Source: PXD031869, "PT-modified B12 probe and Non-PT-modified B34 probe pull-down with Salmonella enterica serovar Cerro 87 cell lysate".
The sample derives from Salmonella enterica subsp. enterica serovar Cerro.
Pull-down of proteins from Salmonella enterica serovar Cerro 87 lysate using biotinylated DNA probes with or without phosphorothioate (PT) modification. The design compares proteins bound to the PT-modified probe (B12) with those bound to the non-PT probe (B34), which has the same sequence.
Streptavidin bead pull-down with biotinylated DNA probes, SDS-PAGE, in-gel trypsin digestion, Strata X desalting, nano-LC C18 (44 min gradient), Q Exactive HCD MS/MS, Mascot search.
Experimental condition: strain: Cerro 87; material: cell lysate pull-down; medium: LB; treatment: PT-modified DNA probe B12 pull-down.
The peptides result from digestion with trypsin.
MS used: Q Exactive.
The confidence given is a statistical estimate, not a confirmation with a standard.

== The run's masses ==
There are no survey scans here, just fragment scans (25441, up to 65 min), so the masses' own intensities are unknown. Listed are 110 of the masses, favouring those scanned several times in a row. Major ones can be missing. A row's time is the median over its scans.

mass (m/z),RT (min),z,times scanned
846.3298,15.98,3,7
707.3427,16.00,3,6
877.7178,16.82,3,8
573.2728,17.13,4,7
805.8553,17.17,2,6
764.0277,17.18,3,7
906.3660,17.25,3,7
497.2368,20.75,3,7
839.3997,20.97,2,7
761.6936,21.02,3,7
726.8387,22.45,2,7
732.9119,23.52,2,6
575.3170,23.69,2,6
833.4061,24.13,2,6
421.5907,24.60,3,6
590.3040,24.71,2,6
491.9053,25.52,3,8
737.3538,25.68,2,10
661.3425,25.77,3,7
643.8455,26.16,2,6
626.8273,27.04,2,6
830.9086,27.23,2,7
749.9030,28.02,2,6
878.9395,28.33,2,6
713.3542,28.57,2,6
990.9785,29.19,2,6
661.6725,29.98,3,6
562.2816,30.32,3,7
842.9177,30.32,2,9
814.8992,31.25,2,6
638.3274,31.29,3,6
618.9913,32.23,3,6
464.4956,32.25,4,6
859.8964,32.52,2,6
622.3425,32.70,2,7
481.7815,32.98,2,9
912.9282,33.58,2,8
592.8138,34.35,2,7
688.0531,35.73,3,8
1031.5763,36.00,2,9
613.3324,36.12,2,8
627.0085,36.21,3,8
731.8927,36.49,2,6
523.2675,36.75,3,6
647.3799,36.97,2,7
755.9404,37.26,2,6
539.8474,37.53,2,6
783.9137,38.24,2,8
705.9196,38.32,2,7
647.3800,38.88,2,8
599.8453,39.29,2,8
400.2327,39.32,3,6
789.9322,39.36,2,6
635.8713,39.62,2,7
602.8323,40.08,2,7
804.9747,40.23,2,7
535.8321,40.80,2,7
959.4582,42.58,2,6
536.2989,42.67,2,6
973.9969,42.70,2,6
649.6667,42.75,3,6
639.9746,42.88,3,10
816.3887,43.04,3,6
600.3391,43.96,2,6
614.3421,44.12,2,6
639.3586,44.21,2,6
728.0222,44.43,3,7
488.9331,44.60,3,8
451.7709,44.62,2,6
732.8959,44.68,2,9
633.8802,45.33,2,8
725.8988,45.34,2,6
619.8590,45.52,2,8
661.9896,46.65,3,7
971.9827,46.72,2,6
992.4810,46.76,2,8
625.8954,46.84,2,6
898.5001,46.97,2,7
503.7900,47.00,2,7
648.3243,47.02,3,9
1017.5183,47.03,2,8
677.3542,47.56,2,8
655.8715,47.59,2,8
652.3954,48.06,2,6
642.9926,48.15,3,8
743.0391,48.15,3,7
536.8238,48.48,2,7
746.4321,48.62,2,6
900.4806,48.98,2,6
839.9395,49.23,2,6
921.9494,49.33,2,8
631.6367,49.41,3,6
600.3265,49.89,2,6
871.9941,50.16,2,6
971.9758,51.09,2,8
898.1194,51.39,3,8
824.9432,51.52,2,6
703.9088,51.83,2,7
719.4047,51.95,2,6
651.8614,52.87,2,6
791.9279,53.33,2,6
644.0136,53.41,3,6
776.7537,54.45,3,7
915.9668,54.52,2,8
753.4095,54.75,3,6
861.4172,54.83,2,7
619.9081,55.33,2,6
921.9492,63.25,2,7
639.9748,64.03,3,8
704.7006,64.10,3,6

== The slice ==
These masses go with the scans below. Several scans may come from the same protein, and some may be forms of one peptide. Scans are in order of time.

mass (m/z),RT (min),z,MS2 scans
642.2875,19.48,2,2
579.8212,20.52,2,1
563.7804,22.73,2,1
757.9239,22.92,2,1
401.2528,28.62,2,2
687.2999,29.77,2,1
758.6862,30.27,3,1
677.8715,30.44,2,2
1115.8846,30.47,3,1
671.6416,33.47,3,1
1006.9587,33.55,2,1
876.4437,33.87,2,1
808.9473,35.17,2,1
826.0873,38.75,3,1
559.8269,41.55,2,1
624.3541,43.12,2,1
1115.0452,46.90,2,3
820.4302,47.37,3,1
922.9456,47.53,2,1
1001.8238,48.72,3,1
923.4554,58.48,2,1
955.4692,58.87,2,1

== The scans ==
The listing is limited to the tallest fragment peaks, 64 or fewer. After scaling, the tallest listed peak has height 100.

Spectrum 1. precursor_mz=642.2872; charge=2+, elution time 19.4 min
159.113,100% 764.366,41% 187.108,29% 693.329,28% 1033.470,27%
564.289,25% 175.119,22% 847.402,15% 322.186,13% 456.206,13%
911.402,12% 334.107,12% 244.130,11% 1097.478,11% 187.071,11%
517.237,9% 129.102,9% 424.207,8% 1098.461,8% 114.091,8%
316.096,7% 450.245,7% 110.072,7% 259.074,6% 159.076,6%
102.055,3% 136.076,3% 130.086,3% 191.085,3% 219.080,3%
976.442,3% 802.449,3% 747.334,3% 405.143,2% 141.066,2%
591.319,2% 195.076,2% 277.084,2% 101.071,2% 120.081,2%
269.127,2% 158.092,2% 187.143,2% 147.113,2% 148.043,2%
Peak identities: 175.119 is y(1) | 322.186 is y(2) | 450.245 is y(3) | 564.289 is y(4) | 693.329 is y(5) | 764.366 is y(6) | 911.402 is y(7) | 456.206 is y(7)++ | 1097.478 is y(9) | 187.108 is b(2) | 244.130 is b(3) | 158.092 is y(1)-NH3 | 747.334 is y(6)-NH3 | 847.402 is y(7)-CH4SO | 424.207 is y(7)-CH4SO++ | 976.442 is y(8)-CH4SO | 1033.470 is y(9)-CH4SO | 159.113 is a(2) | 159.076 is int GE-CO | 187.071 is int GE | 191.085 is int M[+15.9949]A-CO | 219.080 is int M[+15.9949]A | 259.074 is int EM[+15.9949]-H2O | 277.084 is int EM[+15.9949] | 316.096 is int GEM[+15.9949]-H2O | 334.107 is int GEM[+15.9949] | 405.143 is int GEM[+15.9949]A | 101.071 is Q immonium | 102.055 is E immonium | 120.081 is F immonium
Shortlist: {"SVGEM[+15.9949]AENQFR": "99%"}

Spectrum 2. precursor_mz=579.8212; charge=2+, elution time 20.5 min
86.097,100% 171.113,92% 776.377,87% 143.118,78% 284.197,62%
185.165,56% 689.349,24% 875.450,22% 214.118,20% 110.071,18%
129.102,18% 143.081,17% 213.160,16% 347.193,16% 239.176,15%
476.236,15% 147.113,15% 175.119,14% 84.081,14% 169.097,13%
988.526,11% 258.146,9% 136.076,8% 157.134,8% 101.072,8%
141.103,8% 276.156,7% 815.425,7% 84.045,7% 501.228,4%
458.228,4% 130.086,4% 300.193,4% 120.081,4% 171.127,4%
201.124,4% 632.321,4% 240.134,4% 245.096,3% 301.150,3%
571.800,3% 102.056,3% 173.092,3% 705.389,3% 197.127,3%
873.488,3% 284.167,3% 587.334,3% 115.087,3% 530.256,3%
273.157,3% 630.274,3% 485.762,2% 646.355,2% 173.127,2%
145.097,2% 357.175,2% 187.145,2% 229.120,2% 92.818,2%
Peak identities: 147.113 is y(1) | 276.156 is y(2) | 347.193 is y(3) | 476.236 is y(4) | 632.321 is y(6) | 689.349 is y(7) | 776.377 is y(8) | 875.450 is y(9) | 988.526 is y(10) | 171.113 is b(2) | 284.197 is b(3) | 129.102 is y(1)-H2O | 130.086 is y(1)-NH3 | 258.146 is y(2)-H2O | 458.228 is y(4)-H2O | 485.762 is y(10)-H2O++ | 143.118 is a(2) | 185.165 is int VL-CO | 201.124 is int VE-CO | 213.160 is int VL | 214.118 is int GGV | 229.120 is int VE | 300.193 is int LVS | 301.150 is int VSGG | 357.175 is int GVEA | 84.045 is E-H2O immonium | 84.081 is K-NH3 immonium | 86.097 is L/I immonium | 102.056 is E immonium
Shortlist: {"AVLVSGGVEAEK": "99%"}

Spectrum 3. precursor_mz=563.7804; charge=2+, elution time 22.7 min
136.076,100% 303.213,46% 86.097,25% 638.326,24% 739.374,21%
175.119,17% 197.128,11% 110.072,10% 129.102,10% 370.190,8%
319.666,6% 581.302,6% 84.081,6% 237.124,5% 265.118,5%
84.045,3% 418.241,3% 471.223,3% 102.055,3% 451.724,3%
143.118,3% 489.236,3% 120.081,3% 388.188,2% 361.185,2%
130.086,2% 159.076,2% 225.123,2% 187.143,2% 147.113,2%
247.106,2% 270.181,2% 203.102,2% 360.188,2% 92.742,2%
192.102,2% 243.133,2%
Peak identities: 175.119 is y(1) | 303.213 is y(2) | 418.241 is y(3) | 581.302 is y(4) | 638.326 is y(5) | 319.666 is y(5)++ | 739.374 is y(6) | 370.190 is y(6)++ | 451.724 is y(7)++ | 225.123 is b(2) | 388.188 is b(3) | 489.236 is b(4) | 361.185 is y(6)-H2O++ | 471.223 is b(4)-H2O | 84.045 is a(1) | 197.128 is a(2) | 360.188 is a(3) | 159.076 is int TG | 237.124 is int YT-CO | 247.106 is int YT-H2O | 265.118 is int YT | 84.081 is K-NH3 immonium | 86.097 is L/I immonium | 136.076 is Y immonium
Shortlist: {"[-17.0265]-QLYTGYDKR": "99%"}

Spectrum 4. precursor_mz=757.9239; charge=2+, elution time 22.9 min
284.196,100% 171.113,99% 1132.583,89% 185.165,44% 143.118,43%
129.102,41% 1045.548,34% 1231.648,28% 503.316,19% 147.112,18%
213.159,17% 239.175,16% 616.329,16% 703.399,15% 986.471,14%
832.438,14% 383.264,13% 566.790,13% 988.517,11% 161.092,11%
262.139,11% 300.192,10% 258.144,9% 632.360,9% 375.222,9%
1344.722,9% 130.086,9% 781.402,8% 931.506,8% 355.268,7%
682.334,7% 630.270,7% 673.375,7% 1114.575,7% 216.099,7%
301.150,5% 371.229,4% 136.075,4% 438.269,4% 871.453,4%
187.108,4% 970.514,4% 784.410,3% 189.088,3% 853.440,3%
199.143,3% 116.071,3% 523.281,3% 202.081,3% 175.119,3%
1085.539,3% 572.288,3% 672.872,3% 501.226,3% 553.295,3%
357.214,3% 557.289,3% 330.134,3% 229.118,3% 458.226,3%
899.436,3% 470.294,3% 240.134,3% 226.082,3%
Relative to scan 2, the neutral mass is about 356.21 Da heavier. Shared peaks include scan 2's b(2), b(3) and y(1). Shifted by that mass: scan 2's y(2) to 632.360 (y(5) here), y(3) to 703.399 (y(6) here), y(4) to 832.438 (y(7) here), y(6) to 988.517 (y(9) here), y(7) to 1045.548 (y(10) here).
Peak identities: 147.112 is y(1) | 262.139 is y(2) | 375.222 is y(3) | 503.316 is y(4) | 632.360 is y(5) | 703.399 is y(6) | 832.438 is y(7) | 931.506 is y(8) | 988.517 is y(9) | 1045.548 is y(10) | 523.281 is y(10)++ | 1132.583 is y(11) | 566.790 is y(11)++ | 1231.648 is y(12) | 616.329 is y(12)++ | 1344.722 is y(13) | 672.872 is y(13)++ | 171.113 is b(2) | 284.196 is b(3) | 383.264 is b(4) | 470.294 is b(5) | 129.102 is y(1)-H2O | 130.086 is y(1)-NH3 | 357.214 is y(3)-H2O | 970.514 is y(9)-H2O | 1114.575 is y(11)-H2O | 143.118 is a(2) | 355.268 is a(4) | 185.165 is int VL-CO | 187.108 is int VS | 202.081 is int SGG | 213.159 is int VL | 229.118 is int VE | 240.134 is int EK-H2O | 258.144 is int EK | 300.192 is int LVS | 301.150 is int VSGG | 371.229 is int EKL | 458.226 is int EAEK
Shortlist: {"AVLVSGGVEAEKLDK": "99%"}
Apparently also in the isolation window: TSQNSELNNM[+15.9949]QDLVEDYKK (3+, m/z 758.02): 189.088 is b(2) | 438.269 is y(3) | 553.295 is y(4) | 682.334 is y(5) | 781.402 is y(6)

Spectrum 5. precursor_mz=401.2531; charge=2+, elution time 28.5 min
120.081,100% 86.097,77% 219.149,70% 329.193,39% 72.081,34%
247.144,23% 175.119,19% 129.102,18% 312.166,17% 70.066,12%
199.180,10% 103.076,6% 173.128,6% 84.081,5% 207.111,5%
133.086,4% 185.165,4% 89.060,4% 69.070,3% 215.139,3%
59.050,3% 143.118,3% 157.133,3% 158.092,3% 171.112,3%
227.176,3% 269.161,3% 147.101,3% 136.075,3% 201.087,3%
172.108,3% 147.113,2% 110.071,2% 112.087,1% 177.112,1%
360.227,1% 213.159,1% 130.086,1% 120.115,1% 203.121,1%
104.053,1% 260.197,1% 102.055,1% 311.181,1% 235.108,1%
Peak identities: 175.119 is y(1) | 329.193 is y(3) | 247.144 is b(2) | 360.227 is b(3) | 158.092 is y(1)-NH3 | 311.181 is y(3)-H2O | 312.166 is y(3)-NH3 | 219.149 is a(2) | 185.165 is int VI-CO | 199.180 is int II-CO | 213.159 is int VI | 227.176 is int II | 70.066 is P immonium | 72.081 is V immonium | 86.097 is L/I immonium | 112.087 is R-NH3 immonium | 120.081 is F immonium
Shortlist: {"FVIIPGR": "45%"}

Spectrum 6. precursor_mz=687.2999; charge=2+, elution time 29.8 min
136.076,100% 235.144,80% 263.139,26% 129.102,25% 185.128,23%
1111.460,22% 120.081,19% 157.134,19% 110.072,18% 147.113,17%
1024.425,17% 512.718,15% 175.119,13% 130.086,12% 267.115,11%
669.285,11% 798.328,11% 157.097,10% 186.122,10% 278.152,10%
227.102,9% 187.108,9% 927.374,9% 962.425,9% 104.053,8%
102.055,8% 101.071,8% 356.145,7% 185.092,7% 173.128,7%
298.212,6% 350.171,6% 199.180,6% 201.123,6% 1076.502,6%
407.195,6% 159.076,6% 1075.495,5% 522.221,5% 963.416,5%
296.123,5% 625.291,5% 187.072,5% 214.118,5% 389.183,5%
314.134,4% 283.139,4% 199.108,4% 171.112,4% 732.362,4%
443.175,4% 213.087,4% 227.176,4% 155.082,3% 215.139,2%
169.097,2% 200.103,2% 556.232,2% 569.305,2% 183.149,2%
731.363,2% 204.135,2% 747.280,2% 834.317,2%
Peak identities: 147.113 is y(1) | 278.152 is y(2) | 407.195 is y(3) | 522.221 is y(4) | 669.285 is y(5) | 798.328 is y(6) | 927.374 is y(7) | 1024.425 is y(8) | 512.718 is y(8)++ | 1111.460 is y(9) | 556.232 is y(9)++ | 263.139 is b(2) | 350.171 is b(3) | 129.102 is y(1)-H2O | 130.086 is y(1)-NH3 | 389.183 is y(3)-H2O | 235.144 is a(2) | 157.097 is int SP-CO | 169.097 is int VS-H2O | 185.092 is int SP | 187.108 is int VS | 199.108 is int PE-CO | 227.102 is int PE | 296.123 is int SPE-H2O | 314.134 is int SPE | 356.145 is int PEE | 443.175 is int SPEE | 747.280 is int PEEFDE | 102.055 is E immonium | 104.053 is M immonium | 120.081 is F immonium | 136.076 is Y immonium
Shortlist: {"YVSPEEFDEMK": "99%"}

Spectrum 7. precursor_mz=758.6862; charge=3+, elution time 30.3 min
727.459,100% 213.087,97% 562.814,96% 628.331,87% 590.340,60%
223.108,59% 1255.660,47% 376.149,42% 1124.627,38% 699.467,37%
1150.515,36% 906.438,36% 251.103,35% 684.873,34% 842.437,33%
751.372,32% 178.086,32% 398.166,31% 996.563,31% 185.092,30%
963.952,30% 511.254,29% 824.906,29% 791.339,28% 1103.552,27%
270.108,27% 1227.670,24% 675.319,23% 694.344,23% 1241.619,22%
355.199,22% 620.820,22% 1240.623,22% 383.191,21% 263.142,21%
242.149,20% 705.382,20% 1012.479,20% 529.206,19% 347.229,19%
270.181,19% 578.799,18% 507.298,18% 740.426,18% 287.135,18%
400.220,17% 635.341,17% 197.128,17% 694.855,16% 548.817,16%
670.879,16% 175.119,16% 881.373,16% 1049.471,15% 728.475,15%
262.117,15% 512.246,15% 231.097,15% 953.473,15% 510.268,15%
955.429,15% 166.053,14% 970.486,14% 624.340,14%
Peak identities: 347.229 is y(3) | 705.382 is y(6) | 842.437 is y(7) | 970.486 is y(8) | 1240.623 is y(11) | 620.820 is y(11)++ | 694.344 is y(12)++ | 751.372 is y(13)++ | 824.906 is y(14)++ | 906.438 is y(15)++ | 963.952 is y(16)++ | 1012.479 is y(17)++ | 675.319 is y(17)+++ | 251.103 is b(2) | 953.473 is y(8)-NH3 | 223.108 is a(2) | 376.149 is int PDY | 1241.619 is y(11) 13C
Shortlist: {"YSPDYFNFGNVQHDKDTVK": "99%"}

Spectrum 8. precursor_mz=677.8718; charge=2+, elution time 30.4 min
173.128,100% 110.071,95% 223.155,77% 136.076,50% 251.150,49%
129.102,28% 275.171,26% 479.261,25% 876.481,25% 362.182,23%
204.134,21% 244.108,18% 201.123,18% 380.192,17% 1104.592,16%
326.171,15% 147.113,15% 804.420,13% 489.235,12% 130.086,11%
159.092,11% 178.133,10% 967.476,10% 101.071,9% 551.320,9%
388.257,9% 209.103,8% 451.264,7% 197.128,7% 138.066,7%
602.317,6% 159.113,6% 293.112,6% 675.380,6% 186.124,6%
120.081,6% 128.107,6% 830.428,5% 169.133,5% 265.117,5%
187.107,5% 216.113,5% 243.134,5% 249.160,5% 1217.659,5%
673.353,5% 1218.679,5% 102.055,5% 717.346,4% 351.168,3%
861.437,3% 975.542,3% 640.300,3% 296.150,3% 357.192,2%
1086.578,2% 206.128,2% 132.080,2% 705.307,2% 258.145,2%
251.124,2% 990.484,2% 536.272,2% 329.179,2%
Peak identities: 147.113 is y(1) | 204.134 is y(2) | 275.171 is y(3) | 388.257 is y(4) | 551.320 is y(5) | 876.481 is y(8) | 975.542 is y(9) | 1104.592 is y(10) | 251.150 is b(2) | 380.192 is b(3) | 479.261 is b(4) | 675.380 is b(6) | 804.420 is b(7) | 129.102 is y(1)-H2O | 130.086 is y(1)-NH3 | 186.124 is y(2)-H2O | 187.107 is y(2)-NH3 | 258.145 is y(3)-NH3 | 1086.578 is y(10)-H2O | 362.182 is b(3)-H2O | 223.155 is a(2) | 451.264 is a(4) | 169.133 is int VP-CO | 197.128 is int VP | 243.134 is int IE | 265.117 is int EY-CO | 293.112 is int EY | 326.171 is int EVP | 489.235 is int PVEY | 602.317 is int PVEYI | 673.353 is int PVEYIA | 102.055 is E immonium | 110.071 is H immonium | 136.076 is Y immonium
Shortlist: {"HIEVPVEYIAGK": "99%"}

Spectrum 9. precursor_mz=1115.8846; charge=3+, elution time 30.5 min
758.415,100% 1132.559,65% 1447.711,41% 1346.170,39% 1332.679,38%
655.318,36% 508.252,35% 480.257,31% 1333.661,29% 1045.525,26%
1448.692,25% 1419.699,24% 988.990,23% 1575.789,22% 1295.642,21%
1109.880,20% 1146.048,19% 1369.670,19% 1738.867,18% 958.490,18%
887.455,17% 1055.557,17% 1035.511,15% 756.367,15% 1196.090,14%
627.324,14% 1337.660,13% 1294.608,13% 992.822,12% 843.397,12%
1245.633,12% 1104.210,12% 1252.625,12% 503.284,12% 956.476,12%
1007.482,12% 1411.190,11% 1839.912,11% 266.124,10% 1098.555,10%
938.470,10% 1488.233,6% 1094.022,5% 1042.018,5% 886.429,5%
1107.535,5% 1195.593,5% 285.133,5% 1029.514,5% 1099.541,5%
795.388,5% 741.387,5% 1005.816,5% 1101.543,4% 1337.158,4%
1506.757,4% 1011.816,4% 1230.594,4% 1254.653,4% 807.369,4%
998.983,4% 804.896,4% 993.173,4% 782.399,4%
Peak identities: no ion series assigned
Shortlist: not identified

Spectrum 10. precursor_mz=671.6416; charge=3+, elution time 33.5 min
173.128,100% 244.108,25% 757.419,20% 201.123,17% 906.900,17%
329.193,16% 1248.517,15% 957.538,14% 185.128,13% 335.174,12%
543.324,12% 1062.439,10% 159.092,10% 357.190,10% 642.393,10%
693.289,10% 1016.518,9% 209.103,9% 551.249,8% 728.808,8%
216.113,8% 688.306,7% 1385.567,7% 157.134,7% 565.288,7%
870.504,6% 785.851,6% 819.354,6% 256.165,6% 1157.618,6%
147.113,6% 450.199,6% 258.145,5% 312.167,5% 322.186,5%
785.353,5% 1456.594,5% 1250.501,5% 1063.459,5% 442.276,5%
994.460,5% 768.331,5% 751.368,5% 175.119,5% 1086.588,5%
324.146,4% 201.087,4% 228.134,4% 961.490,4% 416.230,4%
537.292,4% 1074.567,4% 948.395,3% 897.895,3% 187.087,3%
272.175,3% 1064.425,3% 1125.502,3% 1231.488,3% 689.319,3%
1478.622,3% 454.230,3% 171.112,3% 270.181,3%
Peak identities: 147.113 is y(1) | 335.174 is y(3) | 450.199 is y(4) | 551.249 is y(5) | 688.306 is y(6) | 819.354 is y(7) | 948.395 is y(8) | 1062.439 is y(9) | 1248.517 is y(10) | 1385.567 is y(11) | 693.289 is y(11)++ | 1456.594 is y(12) | 728.808 is y(12)++ | 785.353 is y(13)++ | 906.900 is y(15)++ | 201.123 is b(2) | 258.145 is b(3) | 1231.488 is y(10)-NH3 | 897.895 is y(15)-H2O++ | 173.128 is a(2) | 157.134 is int IA-CO | 185.128 is int IA | 209.103 is int AH | 216.113 is int GW-CO | 244.108 is int GW | 322.186 is int IAH | 324.146 is int HW | 357.190 is int GWI | 159.092 is W immonium | 785.851 is y(13)++ 13C
Shortlist: {"TVGWIAHWNEMHTDGMK": "90%", "TVGWIAHWNEMHSEGMK": "5%"}

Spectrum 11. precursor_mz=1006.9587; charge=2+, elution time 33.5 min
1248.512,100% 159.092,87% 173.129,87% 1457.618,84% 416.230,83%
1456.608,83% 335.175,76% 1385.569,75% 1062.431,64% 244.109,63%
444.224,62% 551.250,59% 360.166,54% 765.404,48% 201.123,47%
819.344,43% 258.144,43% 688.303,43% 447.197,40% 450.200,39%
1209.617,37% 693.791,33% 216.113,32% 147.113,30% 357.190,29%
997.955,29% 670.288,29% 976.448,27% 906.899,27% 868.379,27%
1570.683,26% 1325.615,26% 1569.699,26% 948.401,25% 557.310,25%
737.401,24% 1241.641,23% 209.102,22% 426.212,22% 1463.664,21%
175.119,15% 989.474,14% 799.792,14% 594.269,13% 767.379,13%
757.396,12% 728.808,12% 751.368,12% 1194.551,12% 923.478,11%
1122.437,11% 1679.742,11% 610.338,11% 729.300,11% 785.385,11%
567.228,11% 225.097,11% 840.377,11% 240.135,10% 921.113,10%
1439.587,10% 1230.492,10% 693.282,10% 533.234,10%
Same neutral mass as scan 10, in a different charge state and at about the same time. Recurring here: that scan's y(8), y(9), y(10), y(11), y(11)++, y(12), y(12)++ and y(15)++.
Peak identities: 147.113 is y(1) | 335.175 is y(3) | 450.200 is y(4) | 551.250 is y(5) | 688.303 is y(6) | 819.344 is y(7) | 948.401 is y(8) | 1062.431 is y(9) | 1248.512 is y(10) | 1385.569 is y(11) | 693.282 is y(11)++ | 1456.608 is y(12) | 728.808 is y(12)++ | 1569.699 is y(13) | 906.899 is y(15)++ | 201.123 is b(2) | 258.144 is b(3) | 444.224 is b(4) | 557.310 is b(5) | 765.404 is b(7) | 1194.551 is b(10) | 1325.615 is b(11) | 868.379 is b(15)++ | 533.234 is y(5)-H2O | 670.288 is y(6)-H2O | 1230.492 is y(10)-H2O | 1439.587 is y(12)-NH3 | 240.135 is b(3)-H2O | 426.212 is b(4)-H2O | 610.338 is b(6)-H2O | 173.129 is a(2) | 416.230 is a(4) | 997.955 is p-H2O++ | 209.102 is int AH | 216.113 is int GW-CO | 244.109 is int GW | 357.190 is int GWI | 567.228 is int HWNE | 159.092 is W immonium | 1457.618 is y(12) 13C
Shortlist: {"TVGWIAHWNEMHTDGMK": "90%", "TVGWIAHWNEMHSEGMK": "10%"}

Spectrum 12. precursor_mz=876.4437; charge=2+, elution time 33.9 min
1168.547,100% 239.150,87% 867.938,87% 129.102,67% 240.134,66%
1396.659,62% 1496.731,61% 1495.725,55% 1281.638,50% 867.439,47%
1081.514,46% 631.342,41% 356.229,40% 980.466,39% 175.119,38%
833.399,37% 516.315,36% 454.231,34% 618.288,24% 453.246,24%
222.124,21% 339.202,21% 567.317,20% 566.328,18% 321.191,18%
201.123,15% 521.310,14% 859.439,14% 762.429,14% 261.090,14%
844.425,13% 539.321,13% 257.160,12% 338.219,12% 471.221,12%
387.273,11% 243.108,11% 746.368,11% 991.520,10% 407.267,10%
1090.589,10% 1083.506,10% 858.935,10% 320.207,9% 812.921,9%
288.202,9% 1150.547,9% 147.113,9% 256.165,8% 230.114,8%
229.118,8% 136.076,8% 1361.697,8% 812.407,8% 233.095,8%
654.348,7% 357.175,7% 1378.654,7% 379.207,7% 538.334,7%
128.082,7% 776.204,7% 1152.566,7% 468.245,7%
Peak identities: 175.119 is y(1) | 288.202 is y(2) | 387.273 is y(3) | 516.315 is y(4) | 631.342 is y(5) | 746.368 is y(6) | 833.399 is y(7) | 980.466 is y(8) | 1081.514 is y(9) | 1168.547 is y(10) | 1281.638 is y(11) | 1396.659 is y(12) | 1495.725 is y(13) | 812.407 is y(14)++ | 257.160 is b(2) | 356.229 is b(3) | 1378.654 is y(12)-H2O | 239.150 is b(2)-H2O | 240.134 is b(2)-NH3 | 338.219 is b(3)-H2O | 339.202 is b(3)-NH3 | 453.246 is b(4)-H2O | 454.231 is b(4)-NH3 | 566.328 is b(5)-H2O | 567.317 is b(5)-NH3 | 654.348 is b(6)-NH3 | 867.439 is p-H2O++ | 867.938 is p-NH3++ | 201.123 is int LS | 229.118 is int DL | 1496.731 is y(13) 13C
Shortlist: {"QKVDLSTFSDDEVLR": "99%"}

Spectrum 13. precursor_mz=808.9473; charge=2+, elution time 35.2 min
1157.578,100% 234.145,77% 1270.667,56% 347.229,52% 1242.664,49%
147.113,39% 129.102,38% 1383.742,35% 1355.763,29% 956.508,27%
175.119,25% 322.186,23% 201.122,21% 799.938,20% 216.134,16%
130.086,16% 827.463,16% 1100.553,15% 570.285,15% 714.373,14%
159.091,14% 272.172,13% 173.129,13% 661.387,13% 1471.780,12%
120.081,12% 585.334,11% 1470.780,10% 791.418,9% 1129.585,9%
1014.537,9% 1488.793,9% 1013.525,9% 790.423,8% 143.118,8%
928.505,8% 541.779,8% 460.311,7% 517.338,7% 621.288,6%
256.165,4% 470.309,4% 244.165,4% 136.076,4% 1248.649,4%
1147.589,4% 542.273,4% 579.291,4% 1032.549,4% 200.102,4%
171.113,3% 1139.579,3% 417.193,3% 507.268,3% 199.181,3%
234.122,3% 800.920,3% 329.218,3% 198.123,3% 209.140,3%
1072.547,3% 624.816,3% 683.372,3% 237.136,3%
Peak identities: 147.113 is y(1) | 234.145 is y(2) | 347.229 is y(3) | 460.311 is y(4) | 517.338 is y(5) | 661.387 is y(7) | 790.423 is y(8) | 1032.549 is y(10) | 1147.589 is y(11) | 201.122 is b(2) | 470.309 is b(4) | 585.334 is b(5) | 714.373 is b(6) | 827.463 is b(7) | 956.508 is b(8) | 1013.525 is b(9) | 507.268 is b(9)++ | 1100.553 is b(10) | 1157.578 is b(11) | 579.291 is b(11)++ | 1270.667 is b(12) | 1383.742 is b(13) | 1470.780 is b(14) | 129.102 is y(1)-H2O | 130.086 is y(1)-NH3 | 216.134 is y(2)-H2O | 329.218 is y(3)-H2O | 322.186 is y(7)-H2O++ | 1014.537 is y(10)-H2O | 1129.585 is y(11)-H2O | 541.779 is b(10)-H2O++ | 542.273 is b(10)-NH3++ | 1139.579 is b(11)-H2O | 570.285 is b(11)-H2O++ | 683.372 is b(13)-H2O++ | 173.129 is a(2) | 928.505 is a(8) | 1242.664 is a(12) | 799.938 is p-H2O++ | 143.118 is int GI-CO | 171.113 is int GI | 1471.780 is b(14) 13C
Shortlist: {"SLLRDEIEGSGILSK": "99%"}

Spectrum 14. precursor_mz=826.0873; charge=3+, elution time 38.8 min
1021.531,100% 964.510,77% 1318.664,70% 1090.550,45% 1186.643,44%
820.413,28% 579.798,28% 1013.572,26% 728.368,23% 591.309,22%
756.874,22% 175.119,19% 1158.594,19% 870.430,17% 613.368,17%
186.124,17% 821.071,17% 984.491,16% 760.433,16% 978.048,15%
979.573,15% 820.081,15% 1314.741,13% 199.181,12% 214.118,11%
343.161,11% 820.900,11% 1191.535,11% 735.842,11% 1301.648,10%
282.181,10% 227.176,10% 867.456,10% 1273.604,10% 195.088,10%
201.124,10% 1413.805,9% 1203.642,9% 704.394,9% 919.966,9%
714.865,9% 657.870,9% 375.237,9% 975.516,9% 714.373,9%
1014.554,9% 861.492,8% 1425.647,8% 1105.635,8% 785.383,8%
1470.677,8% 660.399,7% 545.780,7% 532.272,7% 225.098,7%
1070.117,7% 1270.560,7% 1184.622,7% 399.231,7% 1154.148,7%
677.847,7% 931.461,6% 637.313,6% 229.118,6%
Peak identities: 175.119 is y(1) | 375.237 is y(3) | 591.309 is y(5) | 704.394 is y(6) | 867.456 is y(7) | 964.510 is y(8) | 1021.531 is y(9) | 1158.594 is y(10) | 579.798 is y(10)++ | 1273.604 is y(11) | 637.313 is y(11)++ | 399.231 is b(3) | 613.368 is b(5) | 760.433 is b(6) | 861.492 is b(7) | 975.516 is b(8) | 1090.550 is b(9) | 545.780 is b(9)++ | 1203.642 is b(10) | 1318.664 is b(11) | 728.368 is b(12)++ | 756.874 is b(13)++ | 1301.648 is b(11)-NH3 | 820.081 is p-H2O+++ | 820.413 is p-NH3+++ | 195.088 is int HG | 201.124 is int IS | 229.118 is int DL | 343.161 is int NDL
Shortlist: {"RIETLFTNDLDHGPYISETVR": "99%"}

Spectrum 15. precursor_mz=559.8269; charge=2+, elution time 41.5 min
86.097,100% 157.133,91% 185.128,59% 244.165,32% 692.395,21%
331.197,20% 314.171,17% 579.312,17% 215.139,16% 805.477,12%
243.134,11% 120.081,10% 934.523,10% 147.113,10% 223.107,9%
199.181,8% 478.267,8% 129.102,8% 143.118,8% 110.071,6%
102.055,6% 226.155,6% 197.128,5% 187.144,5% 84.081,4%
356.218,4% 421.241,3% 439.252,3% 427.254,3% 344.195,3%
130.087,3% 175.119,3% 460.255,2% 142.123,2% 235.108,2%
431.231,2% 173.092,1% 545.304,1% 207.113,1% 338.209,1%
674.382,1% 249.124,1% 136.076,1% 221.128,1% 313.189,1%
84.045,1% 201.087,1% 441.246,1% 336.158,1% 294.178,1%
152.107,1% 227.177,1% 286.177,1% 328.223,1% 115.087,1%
Peak identities: 147.113 is y(1) | 692.395 is y(6) | 805.477 is y(7) | 934.523 is y(8) | 185.128 is b(2) | 314.171 is b(3) | 427.254 is b(4) | 129.102 is y(1)-H2O | 130.087 is y(1)-NH3 | 294.178 is y(5)-H2O++ | 674.382 is y(6)-H2O | 157.133 is a(2) | 286.177 is a(3) | 187.144 is int TL-CO | 197.128 is int TL-H2O | 199.181 is int LI-CO | 215.139 is int TL | 227.177 is int LI | 243.134 is int IE | 328.223 is int TLI | 338.209 is int IEL-H2O | 356.218 is int IEL | 84.045 is E-H2O immonium | 84.081 is K-NH3 immonium | 86.097 is L/I immonium | 102.055 is E immonium
Shortlist: {"AIELSMTLIK": "50%"}

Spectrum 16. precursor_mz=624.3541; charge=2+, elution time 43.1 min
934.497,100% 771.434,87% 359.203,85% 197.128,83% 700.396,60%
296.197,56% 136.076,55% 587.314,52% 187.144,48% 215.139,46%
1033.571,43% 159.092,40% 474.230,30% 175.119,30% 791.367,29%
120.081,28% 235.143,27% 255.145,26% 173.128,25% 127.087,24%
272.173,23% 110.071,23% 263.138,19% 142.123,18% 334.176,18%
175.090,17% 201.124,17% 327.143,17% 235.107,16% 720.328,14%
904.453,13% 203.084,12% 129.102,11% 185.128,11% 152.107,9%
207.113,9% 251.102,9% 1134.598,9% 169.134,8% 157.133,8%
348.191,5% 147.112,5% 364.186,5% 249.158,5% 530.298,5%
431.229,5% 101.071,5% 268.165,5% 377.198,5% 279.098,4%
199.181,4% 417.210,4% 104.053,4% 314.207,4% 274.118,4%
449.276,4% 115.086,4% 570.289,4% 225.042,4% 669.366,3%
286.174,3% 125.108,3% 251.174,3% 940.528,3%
Peak identities: 175.119 is y(1) | 272.173 is y(2) | 359.203 is y(3) | 474.230 is y(4) | 587.314 is y(5) | 700.396 is y(6) | 771.434 is y(7) | 934.497 is y(8) | 1033.571 is y(9) | 215.139 is b(2) | 314.207 is b(3) | 255.145 is y(2)-NH3 | 570.289 is y(5)-NH3 | 197.128 is b(2)-H2O | 296.197 is b(3)-H2O | 530.298 is b(5)-H2O | 187.144 is a(2) | 157.133 is int AL-CO | 173.128 is int TV-CO | 185.128 is int AL | 201.124 is int TV | 207.113 is int YA-CO | 235.107 is int YA | 235.143 is int VY-CO | 263.138 is int VY | 334.176 is int VYA | 348.191 is int YAL | 364.186 is int TVY | 136.076 is Y immonium
Shortlist: {"LTVYALLDSPR": "99%"}

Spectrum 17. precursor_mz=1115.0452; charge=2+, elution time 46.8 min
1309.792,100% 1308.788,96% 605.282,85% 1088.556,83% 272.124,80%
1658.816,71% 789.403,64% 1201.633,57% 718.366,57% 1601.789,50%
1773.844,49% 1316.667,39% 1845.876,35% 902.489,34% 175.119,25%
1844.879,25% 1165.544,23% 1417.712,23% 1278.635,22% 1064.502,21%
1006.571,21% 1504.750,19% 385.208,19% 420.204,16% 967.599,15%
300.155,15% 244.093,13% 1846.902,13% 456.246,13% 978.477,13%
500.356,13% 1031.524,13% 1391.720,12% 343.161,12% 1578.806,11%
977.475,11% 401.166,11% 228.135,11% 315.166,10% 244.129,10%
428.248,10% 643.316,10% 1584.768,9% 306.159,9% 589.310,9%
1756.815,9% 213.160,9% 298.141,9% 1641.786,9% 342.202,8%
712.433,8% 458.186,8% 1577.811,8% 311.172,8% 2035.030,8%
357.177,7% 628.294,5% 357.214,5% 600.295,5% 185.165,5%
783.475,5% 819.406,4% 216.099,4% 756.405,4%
Peak identities: 175.119 is y(1) | 306.159 is y(2) | 420.204 is y(3) | 605.282 is y(5) | 718.366 is y(6) | 789.403 is y(7) | 902.489 is y(8) | 1031.524 is y(9) | 1088.556 is y(10) | 1201.633 is y(11) | 1316.667 is y(12) | 1417.712 is y(13) | 1504.750 is y(14) | 1601.789 is y(15) | 1658.816 is y(16) | 1773.844 is y(17) | 1844.879 is y(18) | 272.124 is b(3) | 385.208 is b(4) | 456.246 is b(5) | 628.294 is b(7) | 1584.768 is y(15)-NH3 | 1641.786 is y(16)-NH3 | 1756.815 is y(17)-NH3 | 244.129 is a(3) | 357.214 is a(4) | 428.248 is a(5) | 600.295 is a(7) | 185.165 is int VL-CO | 213.160 is int VL | 244.093 is int ADG | 300.155 is int LAD | 343.161 is int GPST | 357.177 is int LADG | 401.166 is int PSTD | 1845.876 is y(18) 13C
Shortlist: {"GDVLADGPSTDLGELALGQNMR": "99%"}

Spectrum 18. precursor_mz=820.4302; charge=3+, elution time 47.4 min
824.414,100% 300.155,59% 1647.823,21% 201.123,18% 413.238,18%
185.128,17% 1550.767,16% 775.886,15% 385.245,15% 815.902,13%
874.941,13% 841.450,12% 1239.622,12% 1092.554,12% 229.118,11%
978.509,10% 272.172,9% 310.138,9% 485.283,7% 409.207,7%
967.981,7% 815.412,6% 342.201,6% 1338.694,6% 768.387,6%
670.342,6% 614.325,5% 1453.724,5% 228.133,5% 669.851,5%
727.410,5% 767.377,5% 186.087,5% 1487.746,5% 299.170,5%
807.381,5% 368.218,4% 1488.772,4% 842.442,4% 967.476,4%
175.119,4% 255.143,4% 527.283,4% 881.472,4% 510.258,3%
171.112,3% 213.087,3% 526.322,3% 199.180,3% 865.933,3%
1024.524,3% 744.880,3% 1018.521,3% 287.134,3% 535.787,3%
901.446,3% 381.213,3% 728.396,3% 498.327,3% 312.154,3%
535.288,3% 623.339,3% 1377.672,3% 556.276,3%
Peak identities: 175.119 is y(1) | 272.172 is y(2) | 485.283 is y(4) | 614.325 is y(5) | 727.410 is y(6) | 841.450 is y(7) | 978.509 is y(8) | 1092.554 is y(9) | 1239.622 is y(10) | 1338.694 is y(11) | 669.851 is y(11)++ | 1453.724 is y(12) | 1550.767 is y(13) | 775.886 is y(13)++ | 1647.823 is y(14) | 824.414 is y(14)++ | 874.941 is y(15)++ | 967.476 is y(17)++ | 185.128 is b(2) | 300.155 is b(3) | 413.238 is b(4) | 526.322 is b(5) | 255.143 is y(2)-NH3 | 767.377 is y(13)-NH3++ | 815.412 is y(14)-H2O++ | 815.902 is y(14)-NH3++ | 865.933 is y(15)-H2O++ | 901.446 is y(16)-H2O++ | 623.339 is b(6)-NH3 | 385.245 is a(4) | 498.327 is a(5) | 186.087 is int NA | 201.123 is int LD-CO | 213.087 is int PD | 228.133 is int LN | 229.118 is int LD | 287.134 is int NAT | 299.170 is int LNA | 310.138 is int PPD | 312.154 is int PDV | 342.201 is int LDI | 409.207 is int PPDV | 556.276 is int PPDVF | 967.981 is y(17)++ 13C
Shortlist: {"ALDILNATPPDVFNHNLENVPR": "99%"}

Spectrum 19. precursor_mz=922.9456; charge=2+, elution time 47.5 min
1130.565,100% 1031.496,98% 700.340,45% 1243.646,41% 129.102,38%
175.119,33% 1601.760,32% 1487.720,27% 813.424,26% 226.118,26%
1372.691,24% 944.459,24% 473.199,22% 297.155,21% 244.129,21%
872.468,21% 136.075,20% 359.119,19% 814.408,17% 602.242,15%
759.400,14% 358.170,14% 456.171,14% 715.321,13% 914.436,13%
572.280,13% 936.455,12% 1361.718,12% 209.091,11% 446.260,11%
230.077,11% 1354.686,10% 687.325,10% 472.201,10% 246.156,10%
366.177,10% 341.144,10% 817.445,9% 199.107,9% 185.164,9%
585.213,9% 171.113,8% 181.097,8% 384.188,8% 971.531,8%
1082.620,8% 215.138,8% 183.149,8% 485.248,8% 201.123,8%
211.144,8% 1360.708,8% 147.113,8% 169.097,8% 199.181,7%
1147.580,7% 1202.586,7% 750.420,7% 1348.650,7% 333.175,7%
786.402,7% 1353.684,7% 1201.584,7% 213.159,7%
Peak identities: 175.119 is y(1) | 485.248 is y(3) | 572.280 is y(4) | 700.340 is y(6) | 813.424 is y(7) | 944.459 is y(8) | 1031.496 is y(9) | 1130.565 is y(10) | 1243.646 is y(11) | 1372.691 is y(12) | 1487.720 is y(13) | 1601.760 is y(14) | 244.129 is b(2) | 358.170 is b(3) | 473.199 is b(4) | 602.242 is b(5) | 715.321 is b(6) | 1354.686 is y(12)-H2O | 226.118 is b(2)-H2O | 341.144 is b(3)-NH3 | 456.171 is b(4)-NH3 | 585.213 is b(5)-NH3 | 687.325 is a(6) | 914.436 is p-NH3++ | 171.113 is int LG | 185.164 is int IV-CO | 213.159 is int IV | 230.077 is int ND | 359.119 is int NDE | 472.201 is int NDEI | 136.075 is Y immonium
Shortlist: {"DKNDEIVSMLGASYFR": "99%"}

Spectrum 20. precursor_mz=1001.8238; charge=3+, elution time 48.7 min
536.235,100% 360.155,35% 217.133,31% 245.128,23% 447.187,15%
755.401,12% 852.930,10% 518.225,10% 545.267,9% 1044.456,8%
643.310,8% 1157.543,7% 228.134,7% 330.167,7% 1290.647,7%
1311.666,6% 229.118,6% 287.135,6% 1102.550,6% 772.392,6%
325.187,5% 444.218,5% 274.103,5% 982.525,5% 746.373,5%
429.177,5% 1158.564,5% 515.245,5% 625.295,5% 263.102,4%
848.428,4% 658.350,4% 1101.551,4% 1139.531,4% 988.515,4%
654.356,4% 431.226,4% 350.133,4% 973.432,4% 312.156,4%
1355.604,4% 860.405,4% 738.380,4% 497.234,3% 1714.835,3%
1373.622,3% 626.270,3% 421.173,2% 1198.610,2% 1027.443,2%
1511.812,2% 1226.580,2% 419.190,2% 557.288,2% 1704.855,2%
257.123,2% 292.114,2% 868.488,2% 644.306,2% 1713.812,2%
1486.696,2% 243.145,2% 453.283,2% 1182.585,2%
Peak identities: no ion series assigned
Shortlist: unknown

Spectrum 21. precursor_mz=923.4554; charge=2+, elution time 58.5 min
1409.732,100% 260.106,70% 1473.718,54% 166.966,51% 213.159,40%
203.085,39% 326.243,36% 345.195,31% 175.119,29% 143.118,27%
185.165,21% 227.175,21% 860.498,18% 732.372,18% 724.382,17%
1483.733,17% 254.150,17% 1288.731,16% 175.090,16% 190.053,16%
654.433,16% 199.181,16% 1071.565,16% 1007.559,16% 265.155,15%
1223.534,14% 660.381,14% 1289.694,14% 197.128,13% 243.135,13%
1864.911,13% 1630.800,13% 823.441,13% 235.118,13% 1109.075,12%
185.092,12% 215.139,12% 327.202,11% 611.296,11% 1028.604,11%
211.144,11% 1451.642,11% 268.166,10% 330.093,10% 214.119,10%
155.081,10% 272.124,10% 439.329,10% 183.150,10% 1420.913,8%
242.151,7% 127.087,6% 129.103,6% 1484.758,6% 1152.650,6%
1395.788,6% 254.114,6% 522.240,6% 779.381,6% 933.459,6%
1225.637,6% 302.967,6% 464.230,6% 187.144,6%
Peak identities: 175.119 is y(1) | 464.230 is y(4) | 611.296 is y(5) | 724.382 is y(6) | 1071.565 is y(9) | 1473.718 is y(13) | 203.085 is b(2) | 260.106 is b(3) | 660.381 is y(6)-CH4SO | 860.498 is y(8)-CH4SO | 1225.637 is y(11)-CH4SO | 1409.732 is y(13)-CH4SO | 175.090 is a(2) | 254.114 is int PSS-H2O | 268.166 is int GIP | 272.124 is int PSS
Shortlist: {"AMGIPSSMFTVIFAM[+15.9949]AR": "99%"}

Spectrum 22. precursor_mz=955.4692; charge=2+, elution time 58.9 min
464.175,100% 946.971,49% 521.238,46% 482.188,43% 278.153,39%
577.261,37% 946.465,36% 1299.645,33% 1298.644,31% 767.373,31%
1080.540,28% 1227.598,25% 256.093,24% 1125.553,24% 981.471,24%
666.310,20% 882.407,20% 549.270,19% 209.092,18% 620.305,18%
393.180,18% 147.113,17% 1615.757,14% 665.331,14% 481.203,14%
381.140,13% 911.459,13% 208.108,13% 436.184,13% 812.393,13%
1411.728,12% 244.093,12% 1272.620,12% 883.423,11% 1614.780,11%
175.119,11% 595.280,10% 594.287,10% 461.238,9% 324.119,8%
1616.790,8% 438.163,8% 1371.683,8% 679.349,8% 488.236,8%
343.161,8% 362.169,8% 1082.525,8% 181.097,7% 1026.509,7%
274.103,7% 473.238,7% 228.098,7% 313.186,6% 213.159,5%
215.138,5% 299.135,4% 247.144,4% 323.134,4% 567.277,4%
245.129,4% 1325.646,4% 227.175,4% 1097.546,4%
Peak identities: 147.113 is y(1) | 278.153 is y(2) | 393.180 is y(3) | 521.238 is y(5) | 620.305 is y(6) | 767.373 is y(7) | 882.407 is y(8) | 981.471 is y(9) | 1080.540 is y(10) | 1227.598 is y(11) | 1298.644 is y(12) | 1411.728 is y(13) | 208.108 is b(2)-H2O | 209.092 is b(2)-NH3 | 323.134 is b(3)-H2O | 324.119 is b(3)-NH3 | 381.140 is b(4)-NH3 | 481.203 is b(5)-H2O | 482.188 is b(5)-NH3 | 594.287 is b(6)-H2O | 665.331 is b(7)-H2O | 666.310 is b(7)-NH3 | 812.393 is b(8)-H2O | 911.459 is b(9)-H2O | 1125.553 is b(11)-H2O | 1272.620 is b(12)-H2O | 1371.683 is b(13)-H2O | 1614.780 is b(16)-H2O | 1615.757 is b(16)-NH3 | 946.465 is p-H2O++ | 215.138 is int TI | 244.093 is int GAD | 247.144 is int FV | 256.093 is int DGT-H2O | 274.103 is int DGT | 343.161 is int VGAD | 362.169 is int VDF | 461.238 is int FVVD | 946.971 is p-H2O++ 13C | 1299.645 is y(12) 13C
Shortlist: {"QPDGTIAFVVDFVGADMK": "99%"}

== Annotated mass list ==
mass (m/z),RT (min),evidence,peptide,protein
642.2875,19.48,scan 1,SVGEM[+15.9949]AENQFR,rpoB
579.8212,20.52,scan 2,AVLVSGGVEAEK,rpoB
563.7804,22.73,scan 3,[-17.0265]-QLYTGYDKR,gltA
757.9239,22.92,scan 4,AVLVSGGVEAEKLDK,rpoB
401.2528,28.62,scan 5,FVIIPGR (only a guess),"mdoG, if the peptide is right"
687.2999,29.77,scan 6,YVSPEEFDEMK,lipA
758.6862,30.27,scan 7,YSPDYFNFGNVQHDKDTVK,mdoG
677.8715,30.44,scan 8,HIEVPVEYIAGK,rpoB
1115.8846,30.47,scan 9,unassigned,-
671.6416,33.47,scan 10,TVGWIAHWNEMHTDGMK,gltA
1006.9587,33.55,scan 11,TVGWIAHWNEMHTDGMK,gltA
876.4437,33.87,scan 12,QKVDLSTFSDDEVLR,rpoB
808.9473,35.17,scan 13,SLLRDEIEGSGILSK,rpoB
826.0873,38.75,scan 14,RIETLFTNDLDHGPYISETVR,rpoB
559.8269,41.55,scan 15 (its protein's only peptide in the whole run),AIELSMTLIK (uncertain),"TIGR02646 family protein (A0A3U6TC85), if the peptide is right (rests on one peptide)"
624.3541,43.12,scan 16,LTVYALLDSPR,mdoG
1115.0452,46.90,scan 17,GDVLADGPSTDLGELALGQNMR,rpoB
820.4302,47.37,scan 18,ALDILNATPPDVFNHNLENVPR,lipA
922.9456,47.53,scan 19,DKNDEIVSMLGASYFR,mdoG
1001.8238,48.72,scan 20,unassigned,-
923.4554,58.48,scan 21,AMGIPSSMFTVIFAM[+15.9949]AR,gltA
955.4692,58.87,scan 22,QPDGTIAFVVDFVGADMK,mdoG

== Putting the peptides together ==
- Scans 1, 2, 4, 8, 12, 13, 14 and 17: 8 peptides of DNA-directed RNA polymerase subunit beta (rpoB, Q8Z320). These scans cover residues 284-295, 332-352, 408-422, 455-465, 780-801, 977-991 and 1157-1171 of its 1342 residues.
- Scans 3, 10, 11 and 21: 3 peptides of Citrate synthase (gltA, O68883). These scans cover residues 372-405 and 411-419 of its 427 residues.
- Scans 6 and 18: 2 peptides of Lipoyl synthase (lipA, Q8ZR04). These scans cover residues 179-200 and 278-288 of its 321 residues.
- Scans 7, 16, 19 and 22: 4 peptides of Glucans biosynthesis protein G (mdoG, P67557). These scans cover residues 108-126, 143-158, 203-213 and 420-437 of its 511 residues. Scan 5 may belong here too.